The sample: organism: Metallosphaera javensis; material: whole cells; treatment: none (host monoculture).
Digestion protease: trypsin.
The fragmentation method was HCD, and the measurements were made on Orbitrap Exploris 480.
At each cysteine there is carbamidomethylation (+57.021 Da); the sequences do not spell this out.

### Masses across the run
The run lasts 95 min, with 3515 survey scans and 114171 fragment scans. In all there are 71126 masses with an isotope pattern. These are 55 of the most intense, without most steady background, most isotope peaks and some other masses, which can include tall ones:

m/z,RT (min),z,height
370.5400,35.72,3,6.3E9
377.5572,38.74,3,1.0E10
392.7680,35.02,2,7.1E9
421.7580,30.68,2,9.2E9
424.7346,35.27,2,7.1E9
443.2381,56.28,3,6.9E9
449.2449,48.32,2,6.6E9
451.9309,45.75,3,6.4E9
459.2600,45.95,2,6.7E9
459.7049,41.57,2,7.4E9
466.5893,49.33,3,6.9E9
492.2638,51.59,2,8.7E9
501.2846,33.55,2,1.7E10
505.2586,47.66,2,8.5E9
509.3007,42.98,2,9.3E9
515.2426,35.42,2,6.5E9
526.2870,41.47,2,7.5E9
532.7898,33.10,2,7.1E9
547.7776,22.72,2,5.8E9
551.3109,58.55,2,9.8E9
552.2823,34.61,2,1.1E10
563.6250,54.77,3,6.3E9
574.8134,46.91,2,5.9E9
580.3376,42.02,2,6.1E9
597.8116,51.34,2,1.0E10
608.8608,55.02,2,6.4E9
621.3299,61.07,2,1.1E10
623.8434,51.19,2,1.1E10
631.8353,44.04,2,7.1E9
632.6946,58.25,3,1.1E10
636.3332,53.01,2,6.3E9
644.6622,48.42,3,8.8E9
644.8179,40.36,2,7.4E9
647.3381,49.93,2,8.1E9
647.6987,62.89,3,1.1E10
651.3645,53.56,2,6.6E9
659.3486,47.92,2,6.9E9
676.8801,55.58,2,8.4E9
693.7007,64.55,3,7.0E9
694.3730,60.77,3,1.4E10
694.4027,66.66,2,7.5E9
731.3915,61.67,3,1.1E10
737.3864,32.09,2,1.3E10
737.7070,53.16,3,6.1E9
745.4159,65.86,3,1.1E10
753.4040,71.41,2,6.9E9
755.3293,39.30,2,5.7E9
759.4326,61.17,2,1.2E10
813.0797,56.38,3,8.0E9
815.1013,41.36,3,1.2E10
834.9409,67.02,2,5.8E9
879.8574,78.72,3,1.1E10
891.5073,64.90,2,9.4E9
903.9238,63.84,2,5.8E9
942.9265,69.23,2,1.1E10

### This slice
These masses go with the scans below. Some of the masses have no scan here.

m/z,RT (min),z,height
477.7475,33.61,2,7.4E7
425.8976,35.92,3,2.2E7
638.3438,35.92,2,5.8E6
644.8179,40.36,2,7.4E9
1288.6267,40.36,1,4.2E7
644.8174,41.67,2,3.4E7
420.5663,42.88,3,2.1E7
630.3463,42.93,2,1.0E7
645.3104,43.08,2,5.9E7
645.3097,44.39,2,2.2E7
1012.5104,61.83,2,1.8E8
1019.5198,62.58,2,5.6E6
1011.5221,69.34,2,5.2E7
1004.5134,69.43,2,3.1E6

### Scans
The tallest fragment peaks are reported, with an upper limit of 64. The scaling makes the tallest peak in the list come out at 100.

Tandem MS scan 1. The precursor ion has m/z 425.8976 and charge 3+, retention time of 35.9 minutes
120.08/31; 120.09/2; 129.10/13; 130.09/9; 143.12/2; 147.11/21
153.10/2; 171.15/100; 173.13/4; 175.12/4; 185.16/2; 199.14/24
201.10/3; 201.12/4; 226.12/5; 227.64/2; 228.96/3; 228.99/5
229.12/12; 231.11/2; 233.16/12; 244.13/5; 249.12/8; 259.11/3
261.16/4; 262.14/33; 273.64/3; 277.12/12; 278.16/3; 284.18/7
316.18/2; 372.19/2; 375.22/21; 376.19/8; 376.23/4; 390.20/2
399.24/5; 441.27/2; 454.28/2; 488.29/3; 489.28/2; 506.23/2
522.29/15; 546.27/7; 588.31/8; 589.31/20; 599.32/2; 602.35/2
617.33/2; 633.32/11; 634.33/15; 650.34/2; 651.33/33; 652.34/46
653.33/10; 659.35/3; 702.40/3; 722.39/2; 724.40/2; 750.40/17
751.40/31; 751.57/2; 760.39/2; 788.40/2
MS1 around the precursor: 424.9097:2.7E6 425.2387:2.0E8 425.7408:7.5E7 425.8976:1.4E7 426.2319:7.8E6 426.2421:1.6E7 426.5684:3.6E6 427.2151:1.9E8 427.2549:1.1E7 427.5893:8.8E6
Labelled peaks:
m/z 129.10: y1-H2O
m/z 130.09: y1-NH3
m/z 147.11: y1
m/z 273.64: b4 2+
m/z 278.16: y2
m/z 399.24: b3
m/z 488.29: y4
m/z 546.27: b4
m/z 599.32: y5-H2O
m/z 617.33: y5
m/z 659.35: b5
m/z 724.40: b6-CH4SO
m/z 788.40: b6
Leading candidate: LREM[Oxidation]IELPMK
How sure: highly likely

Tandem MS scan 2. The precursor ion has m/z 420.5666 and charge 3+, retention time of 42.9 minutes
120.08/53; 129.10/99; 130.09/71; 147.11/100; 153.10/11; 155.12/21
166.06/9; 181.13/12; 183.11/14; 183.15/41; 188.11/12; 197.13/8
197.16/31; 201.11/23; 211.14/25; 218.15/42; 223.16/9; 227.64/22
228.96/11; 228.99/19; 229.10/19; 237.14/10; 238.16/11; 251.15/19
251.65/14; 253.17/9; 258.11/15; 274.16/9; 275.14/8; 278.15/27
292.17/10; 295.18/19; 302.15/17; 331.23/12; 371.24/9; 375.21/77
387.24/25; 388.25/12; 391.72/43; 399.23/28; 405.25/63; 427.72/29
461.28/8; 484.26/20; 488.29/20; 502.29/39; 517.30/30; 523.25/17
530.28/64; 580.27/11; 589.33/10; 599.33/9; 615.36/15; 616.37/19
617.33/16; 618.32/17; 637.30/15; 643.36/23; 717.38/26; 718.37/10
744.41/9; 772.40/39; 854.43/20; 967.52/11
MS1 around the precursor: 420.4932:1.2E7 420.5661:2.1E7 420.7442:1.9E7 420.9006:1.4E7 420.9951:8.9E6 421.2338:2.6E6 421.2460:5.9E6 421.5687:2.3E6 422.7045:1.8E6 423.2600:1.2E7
Compared with scan 1, this peptide measures about 15.99 Da lighter. Recurring here: that scan's b3, y1, y2, y4 and y5. Shifted by that mass: that scan's b4 to 530.28, b5 to 643.36, b6 to 772.40.
Labelled peaks:
m/z 129.10: y1-H2O
m/z 130.09: y1-NH3
m/z 147.11: y1
m/z 188.11: y3 2+
m/z 253.17: b2-NH3
m/z 278.15: y2
m/z 371.24: a3
m/z 375.21: y3
m/z 399.23: b3
m/z 488.29: y4
m/z 530.28: b4
m/z 599.33: y5-H2O
m/z 615.36: a5
m/z 617.33: y5
m/z 643.36: b5
m/z 744.41: a6
m/z 772.40: b6
Leading candidate: LREMIELPMK
How sure: almost certain

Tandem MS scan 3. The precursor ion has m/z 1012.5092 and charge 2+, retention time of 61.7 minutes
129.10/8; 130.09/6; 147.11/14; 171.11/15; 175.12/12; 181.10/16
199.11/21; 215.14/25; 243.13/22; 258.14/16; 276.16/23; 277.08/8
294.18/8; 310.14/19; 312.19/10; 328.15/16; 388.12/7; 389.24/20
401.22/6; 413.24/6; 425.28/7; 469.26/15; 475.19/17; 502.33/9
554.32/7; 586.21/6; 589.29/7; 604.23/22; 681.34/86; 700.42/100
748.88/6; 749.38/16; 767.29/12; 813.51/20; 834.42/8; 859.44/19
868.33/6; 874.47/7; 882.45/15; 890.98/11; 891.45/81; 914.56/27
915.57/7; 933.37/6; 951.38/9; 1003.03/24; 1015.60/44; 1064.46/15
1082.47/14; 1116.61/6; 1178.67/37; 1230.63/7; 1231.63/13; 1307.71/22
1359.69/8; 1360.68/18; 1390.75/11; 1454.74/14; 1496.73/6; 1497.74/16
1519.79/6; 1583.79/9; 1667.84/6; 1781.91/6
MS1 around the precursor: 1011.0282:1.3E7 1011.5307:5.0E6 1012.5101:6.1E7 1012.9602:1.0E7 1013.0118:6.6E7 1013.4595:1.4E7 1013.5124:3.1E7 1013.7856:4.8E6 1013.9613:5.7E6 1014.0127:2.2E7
Labelled peaks:
m/z 129.10: y1-H2O
m/z 130.09: y1-NH3
m/z 147.11: y1
m/z 171.11: internal-PT-CO
m/z 181.10: internal-PT-H2O
m/z 199.11: internal-PT
m/z 215.14: a2
m/z 243.13: b2
m/z 258.14: y2-H2O
m/z 276.16: y2
m/z 277.08: internal-EM[Oxidation]
m/z 310.14: internal-EPT-H2O
m/z 312.19: a3
m/z 328.15: internal-EPT
m/z 389.24: y3
m/z 413.24: internal-TTLP
m/z 425.28: internal-LPTL
m/z 475.19: internal-PTEM[Oxidation]
m/z 554.32: internal-PTLIE
m/z 604.23: internal-PTEM[Oxidation]E
m/z 700.42: y6
m/z 767.29: internal-PTEM[Oxidation]EY
m/z 813.51: y7
m/z 859.44: y15-CH4SO 2+
m/z 882.45: y15-H2O 2+
m/z 891.45: y15 2+
m/z 914.56: y8
m/z 1015.60: y9
m/z 1178.67: y10
m/z 1307.71: y11
m/z 1390.75: y12-CH4SO
m/z 1454.74: y12
m/z 1519.79: y13-CH4SO
m/z 1583.79: y13
Leading candidate: LEPTEM[Oxidation]EYTTLPTLIEK
How sure: almost certain

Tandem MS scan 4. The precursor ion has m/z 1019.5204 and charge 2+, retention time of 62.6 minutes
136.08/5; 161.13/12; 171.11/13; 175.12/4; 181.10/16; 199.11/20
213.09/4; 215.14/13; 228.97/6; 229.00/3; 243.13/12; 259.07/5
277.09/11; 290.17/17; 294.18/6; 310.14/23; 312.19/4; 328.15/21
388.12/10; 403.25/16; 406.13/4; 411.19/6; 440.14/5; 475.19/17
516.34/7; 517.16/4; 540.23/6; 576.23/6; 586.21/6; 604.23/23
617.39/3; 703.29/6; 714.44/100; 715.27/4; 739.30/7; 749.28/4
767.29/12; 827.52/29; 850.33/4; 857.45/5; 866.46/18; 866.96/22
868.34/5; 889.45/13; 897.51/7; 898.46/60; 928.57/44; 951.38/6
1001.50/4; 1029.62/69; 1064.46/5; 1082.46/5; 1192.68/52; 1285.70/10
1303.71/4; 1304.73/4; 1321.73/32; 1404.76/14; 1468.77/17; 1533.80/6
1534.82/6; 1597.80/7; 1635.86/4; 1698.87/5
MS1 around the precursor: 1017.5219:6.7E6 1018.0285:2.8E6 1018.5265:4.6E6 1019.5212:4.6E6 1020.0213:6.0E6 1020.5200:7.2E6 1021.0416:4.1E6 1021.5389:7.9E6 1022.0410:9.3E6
Compared with scan 3, this peptide measures about 14.02 Da heavier. The peaks in common include that scan's b2. Shifted by that mass: scan 3's y2 to 290.17, y3 to 403.25, y6 to 714.44, y7 to 827.52, y8 to 928.57.
Labelled peaks:
m/z 136.08: imm(Y)
m/z 161.13: y1
m/z 171.11: internal-PT-CO
m/z 181.10: internal-PT-H2O
m/z 199.11: internal-PT
m/z 215.14: a2
m/z 243.13: b2
m/z 259.07: internal-EM[Oxidation]-H2O
m/z 277.09: internal-EM[Oxidation]
m/z 290.17: y2
m/z 310.14: internal-EPT-H2O
m/z 312.19: a3
m/z 328.15: internal-EPT
m/z 388.12: internal-EM[Oxidation]E-H2O
m/z 403.25: y3
m/z 406.13: internal-EM[Oxidation]E
m/z 475.19: internal-PTEM[Oxidation]
m/z 516.34: y4
m/z 604.23: internal-PTEM[Oxidation]E
m/z 617.39: y5
m/z 714.44: y6
m/z 827.52: y7
m/z 866.46: y15-CH4SO 2+
m/z 866.96: y15-CH4SO 2+ iso1
m/z 889.45: y15-H2O 2+
m/z 898.46: y15 2+
m/z 928.57: y8
m/z 1029.62: y9
m/z 1192.68: y10
m/z 1303.71: y11-H2O
m/z 1304.73: y11-H2O iso1
m/z 1321.73: y11
m/z 1404.76: y12-CH4SO
m/z 1468.77: y12
m/z 1533.80: y13-CH4SO
m/z 1597.80: y13
Leading candidate: LEPTEM[Oxidation]EYTTLPTLIEK[Methyl]
How sure: more likely than not
Other candidates: LEPTEM[Oxidation]EYTTLPTLIE[Methyl]K [less likely]

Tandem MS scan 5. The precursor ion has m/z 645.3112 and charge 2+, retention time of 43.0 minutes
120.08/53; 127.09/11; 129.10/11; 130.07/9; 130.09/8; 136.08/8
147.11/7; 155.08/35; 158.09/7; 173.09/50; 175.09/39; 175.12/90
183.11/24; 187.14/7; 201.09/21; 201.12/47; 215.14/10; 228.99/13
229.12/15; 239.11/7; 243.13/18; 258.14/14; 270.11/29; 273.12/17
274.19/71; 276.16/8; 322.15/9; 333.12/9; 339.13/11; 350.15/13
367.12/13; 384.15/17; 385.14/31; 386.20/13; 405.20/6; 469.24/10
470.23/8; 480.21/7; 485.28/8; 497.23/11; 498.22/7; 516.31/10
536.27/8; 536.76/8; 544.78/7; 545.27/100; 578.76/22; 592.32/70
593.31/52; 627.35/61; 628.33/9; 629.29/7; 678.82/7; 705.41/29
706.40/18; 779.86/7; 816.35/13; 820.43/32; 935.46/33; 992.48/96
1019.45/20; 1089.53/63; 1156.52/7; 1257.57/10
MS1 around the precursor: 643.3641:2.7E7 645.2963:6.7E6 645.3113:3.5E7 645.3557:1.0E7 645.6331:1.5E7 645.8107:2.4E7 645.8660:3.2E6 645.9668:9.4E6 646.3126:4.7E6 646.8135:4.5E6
Labelled peaks:
m/z 120.08: imm(F)
m/z 127.09: internal-PG-CO
m/z 155.08: internal-PG
m/z 158.09: y1-NH3
m/z 173.09: a2
m/z 175.12: y1
m/z 201.09: b2
m/z 270.11: internal-PGD
m/z 274.19: y2
m/z 384.15: internal-PGDN
m/z 497.23: internal-PGDNI
m/z 536.76: y10-NH3 2+
m/z 545.27: y10 2+
m/z 593.31: y5
m/z 706.40: y6
m/z 820.43: y7
m/z 935.46: y8
m/z 992.48: y9
m/z 1089.53: y10
Leading candidate: AEPGDNIGFN[Deamidated]VR
How sure: highly likely
Other candidates: AEPGDN[Deamidated]IGFNVR [less likely]

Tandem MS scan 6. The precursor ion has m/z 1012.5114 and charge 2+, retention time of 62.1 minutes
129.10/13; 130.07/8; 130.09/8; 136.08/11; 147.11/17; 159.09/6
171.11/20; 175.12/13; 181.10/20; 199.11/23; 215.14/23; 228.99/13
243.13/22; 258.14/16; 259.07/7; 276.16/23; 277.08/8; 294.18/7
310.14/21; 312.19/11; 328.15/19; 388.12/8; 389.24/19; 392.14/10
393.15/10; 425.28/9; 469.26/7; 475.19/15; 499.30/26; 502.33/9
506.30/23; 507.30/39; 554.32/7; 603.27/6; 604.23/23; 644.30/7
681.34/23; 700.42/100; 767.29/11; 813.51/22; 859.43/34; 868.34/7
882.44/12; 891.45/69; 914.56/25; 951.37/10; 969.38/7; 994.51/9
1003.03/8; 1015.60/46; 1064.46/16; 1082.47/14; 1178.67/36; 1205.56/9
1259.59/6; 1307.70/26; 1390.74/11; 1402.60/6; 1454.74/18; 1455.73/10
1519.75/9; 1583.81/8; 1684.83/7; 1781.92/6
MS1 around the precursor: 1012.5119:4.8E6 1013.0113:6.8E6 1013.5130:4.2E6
Same precursor as scan 3 and at about the same time. Shared peaks include that scan's y6, y7, y8, y9, y10, y11, y12 and y15 2+.
Labelled peaks:
m/z 129.10: y1-H2O
m/z 130.09: y1-NH3
m/z 136.08: imm(Y)
m/z 147.11: y1
m/z 171.11: internal-PT-CO
m/z 181.10: internal-PT-H2O
m/z 199.11: internal-PT
m/z 215.14: a2
m/z 243.13: b2
m/z 258.14: y2-H2O
m/z 259.07: internal-EM[Oxidation]-H2O
m/z 276.16: y2
m/z 277.08: internal-EM[Oxidation]
m/z 310.14: internal-EPT-H2O
m/z 312.19: a3
m/z 328.15: internal-EPT
m/z 389.24: y3
m/z 425.28: internal-LPTL
m/z 475.19: internal-PTEM[Oxidation]
m/z 499.30: y9-H2O 2+
m/z 502.33: y4
m/z 554.32: internal-PTLIE
m/z 604.23: internal-PTEM[Oxidation]E
m/z 700.42: y6
m/z 767.29: internal-PTEM[Oxidation]EY
m/z 813.51: y7
m/z 882.44: y15-H2O 2+
m/z 891.45: y15 2+
m/z 914.56: y8
m/z 1015.60: y9
m/z 1178.67: y10
m/z 1307.70: y11
m/z 1454.74: y12
m/z 1684.83: y14
Leading candidate: LEPTEM[Oxidation]EYTTLPTLIEK
How sure: almost certain

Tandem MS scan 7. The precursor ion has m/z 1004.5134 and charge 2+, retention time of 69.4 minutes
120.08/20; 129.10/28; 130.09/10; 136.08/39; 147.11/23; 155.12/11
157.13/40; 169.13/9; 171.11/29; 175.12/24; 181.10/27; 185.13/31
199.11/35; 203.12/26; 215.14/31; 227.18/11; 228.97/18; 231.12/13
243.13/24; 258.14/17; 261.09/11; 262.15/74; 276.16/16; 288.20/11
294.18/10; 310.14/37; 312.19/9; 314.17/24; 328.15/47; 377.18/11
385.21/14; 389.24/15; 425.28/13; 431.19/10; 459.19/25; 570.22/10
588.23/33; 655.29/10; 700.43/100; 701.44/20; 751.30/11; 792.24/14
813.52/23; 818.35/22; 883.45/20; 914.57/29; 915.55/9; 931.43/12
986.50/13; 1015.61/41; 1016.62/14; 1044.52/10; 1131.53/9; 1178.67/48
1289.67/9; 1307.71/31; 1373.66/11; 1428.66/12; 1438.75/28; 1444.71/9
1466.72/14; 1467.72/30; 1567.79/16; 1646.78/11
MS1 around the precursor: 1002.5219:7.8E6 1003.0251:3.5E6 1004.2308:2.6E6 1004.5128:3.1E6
Against scan 3, the neutral mass is about 15.99 Da lighter. Recurring here: that scan's y2, y3, y6, y7, y8, y9, y10 and y11. Shifted by that mass, divided by the ion's charge: that scan's y12 to 1438.75, y13 to 1567.79, y15 2+ to 883.45.
Labelled peaks:
m/z 129.10: y1-H2O
m/z 130.09: y1-NH3
m/z 136.08: imm(Y)
m/z 147.11: y1
m/z 215.14: a2
m/z 243.13: b2
m/z 258.14: y2-H2O
m/z 276.16: y2
m/z 310.14: internal-EPT-H2O
m/z 312.19: a3
m/z 328.15: internal-EPT
m/z 389.24: y3
m/z 425.28: internal-LPTL
m/z 459.19: internal-PTEM
m/z 700.43: y6
m/z 751.30: internal-PTEMEY
m/z 813.52: y7
m/z 883.45: y15 2+
m/z 914.57: y8
m/z 1015.61: y9
m/z 1178.67: y10
m/z 1307.71: y11
m/z 1438.75: y12
m/z 1567.79: y13
Leading candidate: LEPTEMEYTTLPTLIEK
How sure: almost certain

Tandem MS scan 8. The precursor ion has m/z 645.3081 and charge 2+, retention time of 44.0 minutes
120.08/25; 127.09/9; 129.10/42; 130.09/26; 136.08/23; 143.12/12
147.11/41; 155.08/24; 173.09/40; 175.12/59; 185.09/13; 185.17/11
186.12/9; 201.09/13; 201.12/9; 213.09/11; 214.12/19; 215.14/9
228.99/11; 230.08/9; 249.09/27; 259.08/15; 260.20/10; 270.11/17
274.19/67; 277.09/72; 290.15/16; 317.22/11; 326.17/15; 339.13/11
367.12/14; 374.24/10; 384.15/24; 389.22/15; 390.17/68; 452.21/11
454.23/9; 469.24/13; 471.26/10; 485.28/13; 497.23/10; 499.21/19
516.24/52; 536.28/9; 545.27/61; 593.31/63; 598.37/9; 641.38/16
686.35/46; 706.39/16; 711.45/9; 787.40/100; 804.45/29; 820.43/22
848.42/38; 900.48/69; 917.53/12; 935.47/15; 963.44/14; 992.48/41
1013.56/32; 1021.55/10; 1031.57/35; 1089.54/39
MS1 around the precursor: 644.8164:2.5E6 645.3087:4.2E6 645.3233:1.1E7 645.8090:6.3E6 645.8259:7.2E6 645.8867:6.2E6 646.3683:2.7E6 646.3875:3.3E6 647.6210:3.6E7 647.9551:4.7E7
Same precursor as scan 5. Shared peaks include scan 5's y1, y2, y5, y6, y7, y9, y10 and y10 2+.
Labelled peaks:
m/z 120.08: imm(F)
m/z 173.09: a2
m/z 175.12: y1
m/z 201.09: b2
m/z 270.11: internal-PGD
m/z 274.19: y2
m/z 384.15: internal-PGDN
m/z 389.22: y3
m/z 497.23: internal-PGDNI
m/z 545.27: y10 2+
m/z 593.31: y5
m/z 706.39: y6
m/z 820.43: y7
m/z 992.48: y9
m/z 1089.54: y10
Leading candidate: AEPGDNIGFN[Deamidated]VR
How sure: almost certain

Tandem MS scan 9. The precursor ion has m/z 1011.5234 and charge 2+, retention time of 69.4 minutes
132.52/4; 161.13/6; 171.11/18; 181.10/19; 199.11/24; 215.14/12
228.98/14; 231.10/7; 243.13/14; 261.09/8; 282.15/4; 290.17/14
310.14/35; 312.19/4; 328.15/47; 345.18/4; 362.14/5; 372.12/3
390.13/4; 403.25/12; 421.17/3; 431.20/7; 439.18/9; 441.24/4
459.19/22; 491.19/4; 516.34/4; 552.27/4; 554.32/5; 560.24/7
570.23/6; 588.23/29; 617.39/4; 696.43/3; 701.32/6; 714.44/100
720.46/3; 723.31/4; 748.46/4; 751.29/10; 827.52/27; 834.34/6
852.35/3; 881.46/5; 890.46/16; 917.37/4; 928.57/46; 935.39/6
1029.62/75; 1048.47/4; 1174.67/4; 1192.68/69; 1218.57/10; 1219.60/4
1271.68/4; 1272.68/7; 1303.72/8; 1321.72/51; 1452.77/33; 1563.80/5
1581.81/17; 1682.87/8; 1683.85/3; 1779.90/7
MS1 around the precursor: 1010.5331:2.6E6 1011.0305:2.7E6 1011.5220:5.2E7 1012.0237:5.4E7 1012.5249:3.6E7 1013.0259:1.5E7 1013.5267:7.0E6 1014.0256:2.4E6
Against scan 7, the neutral mass is about 14.02 Da heavier. Recurring here: that scan's b2. Shifted by that mass: scan 7's y1 to 161.13, y2 to 290.17, y3 to 403.25, y6 to 714.44, y7 to 827.52.
Labelled peaks:
m/z 161.13: y1
m/z 171.11: internal-PT-CO
m/z 181.10: internal-PT-H2O
m/z 199.11: internal-PT
m/z 215.14: a2
m/z 231.10: internal-TE
m/z 243.13: b2
m/z 261.09: internal-EM
m/z 290.17: y2
m/z 310.14: internal-EPT-H2O
m/z 312.19: a3
m/z 328.15: internal-EPT
m/z 362.14: internal-TEM
m/z 372.12: internal-EME-H2O
m/z 390.13: internal-EME
m/z 403.25: y3
m/z 441.24: b4
m/z 459.19: internal-PTEM
m/z 516.34: y4
m/z 552.27: b5-H2O
m/z 554.32: internal-PTLIE
m/z 588.23: internal-PTEME
m/z 617.39: y5
m/z 696.43: y6-H2O
m/z 701.32: b6
m/z 714.44: y6
m/z 751.29: internal-PTEMEY
m/z 827.52: y7
m/z 881.46: y15-H2O 2+
m/z 890.46: y15 2+
m/z 928.57: y8
m/z 1029.62: y9
m/z 1174.67: y10-H2O
m/z 1192.68: y10
m/z 1303.72: y11-H2O
m/z 1321.72: y11
m/z 1452.77: y12
m/z 1563.80: y13-H2O
m/z 1581.81: y13
m/z 1779.90: y15
Leading candidate: LEPTEMEYTTLPTLIEK[Methyl]
How sure: more likely than not
Other candidates: LEPTEMEYTTLPTLIE[Methyl]K [less likely]

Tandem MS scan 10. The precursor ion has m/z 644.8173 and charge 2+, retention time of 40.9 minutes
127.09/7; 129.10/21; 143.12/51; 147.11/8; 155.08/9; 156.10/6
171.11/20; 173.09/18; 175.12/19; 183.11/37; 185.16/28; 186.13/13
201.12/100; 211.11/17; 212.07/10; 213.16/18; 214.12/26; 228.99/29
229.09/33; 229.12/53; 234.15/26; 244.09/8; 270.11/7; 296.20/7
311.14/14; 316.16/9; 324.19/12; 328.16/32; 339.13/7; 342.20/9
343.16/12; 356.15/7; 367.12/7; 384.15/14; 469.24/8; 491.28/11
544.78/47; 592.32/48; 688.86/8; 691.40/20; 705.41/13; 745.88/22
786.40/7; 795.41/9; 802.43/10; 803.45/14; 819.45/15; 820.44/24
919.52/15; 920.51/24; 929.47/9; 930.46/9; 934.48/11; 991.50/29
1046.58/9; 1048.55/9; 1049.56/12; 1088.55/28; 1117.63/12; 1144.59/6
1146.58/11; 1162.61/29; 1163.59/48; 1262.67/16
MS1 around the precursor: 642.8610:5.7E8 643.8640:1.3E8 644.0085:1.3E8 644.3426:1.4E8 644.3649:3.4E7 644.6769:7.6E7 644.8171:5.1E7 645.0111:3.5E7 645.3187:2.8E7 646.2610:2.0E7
Against scan 8, this peptide measures about 0.98 Da lighter. The peaks in common include scan 8's y1. Shifted by that mass: that scan's y5 to 592.32, y6 to 705.41, y7 to 819.45, y9 to 991.50, y10 to 1088.55.
Labelled peaks:
m/z 173.09: a2
m/z 175.12: y1
m/z 544.78: y10 2+
m/z 592.32: y5
m/z 705.41: y6
m/z 819.45: y7
m/z 934.48: y8
m/z 991.50: y9
m/z 1088.55: y10
Leading candidate: AEPGDNIGFNVR
How sure: almost certain

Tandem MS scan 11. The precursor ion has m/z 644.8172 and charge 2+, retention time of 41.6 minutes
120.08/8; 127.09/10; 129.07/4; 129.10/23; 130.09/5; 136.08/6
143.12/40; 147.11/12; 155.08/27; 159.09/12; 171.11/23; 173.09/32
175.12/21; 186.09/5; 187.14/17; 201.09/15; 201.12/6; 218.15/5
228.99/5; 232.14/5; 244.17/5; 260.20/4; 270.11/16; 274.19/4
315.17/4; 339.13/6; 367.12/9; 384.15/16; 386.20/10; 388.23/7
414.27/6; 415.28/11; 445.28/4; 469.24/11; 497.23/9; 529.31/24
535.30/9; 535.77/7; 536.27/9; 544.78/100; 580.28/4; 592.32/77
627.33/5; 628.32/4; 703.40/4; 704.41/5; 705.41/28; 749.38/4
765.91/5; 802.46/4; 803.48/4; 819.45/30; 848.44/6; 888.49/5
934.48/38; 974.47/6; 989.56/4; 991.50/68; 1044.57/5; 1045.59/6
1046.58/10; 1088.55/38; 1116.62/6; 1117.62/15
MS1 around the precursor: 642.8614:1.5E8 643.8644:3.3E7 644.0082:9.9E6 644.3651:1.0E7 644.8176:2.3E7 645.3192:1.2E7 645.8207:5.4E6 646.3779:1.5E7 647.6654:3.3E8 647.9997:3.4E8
The same precursor as scan 10. Shared peaks include scan 10's y1, y5, y6, y7, y8, y9, y10 and y10 2+.
Labelled peaks:
m/z 120.08: imm(F)
m/z 127.09: internal-PG-CO
m/z 143.12: internal-IG-CO
m/z 155.08: internal-PG
m/z 171.11: internal-IG
m/z 173.09: a2
m/z 175.12: y1
m/z 201.09: b2
m/z 270.11: internal-PGD
m/z 274.19: y2
m/z 384.15: internal-PGDN
m/z 388.23: y3
m/z 497.23: internal-PGDNI
m/z 535.30: y4
m/z 535.77: y10-H2O 2+
m/z 536.27: y10-NH3 2+
m/z 544.78: y10 2+
m/z 592.32: y5
m/z 705.41: y6
m/z 819.45: y7
m/z 934.48: y8
m/z 974.47: y9-NH3
m/z 991.50: y9
m/z 1088.55: y10
Leading candidate: AEPGDNIGFNVR
How sure: almost certain

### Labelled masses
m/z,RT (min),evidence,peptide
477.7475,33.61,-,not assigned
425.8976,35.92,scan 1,LREM[Oxidation]IELPMK
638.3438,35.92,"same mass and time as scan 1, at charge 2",LREM[Oxidation]IELPMK
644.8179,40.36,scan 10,AEPGDNIGFNVR
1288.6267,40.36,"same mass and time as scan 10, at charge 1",AEPGDNIGFNVR
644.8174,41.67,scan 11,AEPGDNIGFNVR
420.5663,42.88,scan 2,LREMIELPMK
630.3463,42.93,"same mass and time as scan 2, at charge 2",LREMIELPMK
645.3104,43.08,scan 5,AEPGDNIGFN[Deamidated]VR (site uncertain)
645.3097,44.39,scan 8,AEPGDNIGFN[Deamidated]VR
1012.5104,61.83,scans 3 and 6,LEPTEM[Oxidation]EYTTLPTLIEK
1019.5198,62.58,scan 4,LEPTEM[Oxidation]EYTTLPTLIEK[Methyl] (site uncertain)
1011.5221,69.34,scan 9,LEPTEMEYTTLPTLIEK[Methyl] (site uncertain)
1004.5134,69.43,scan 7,LEPTEMEYTTLPTLIEK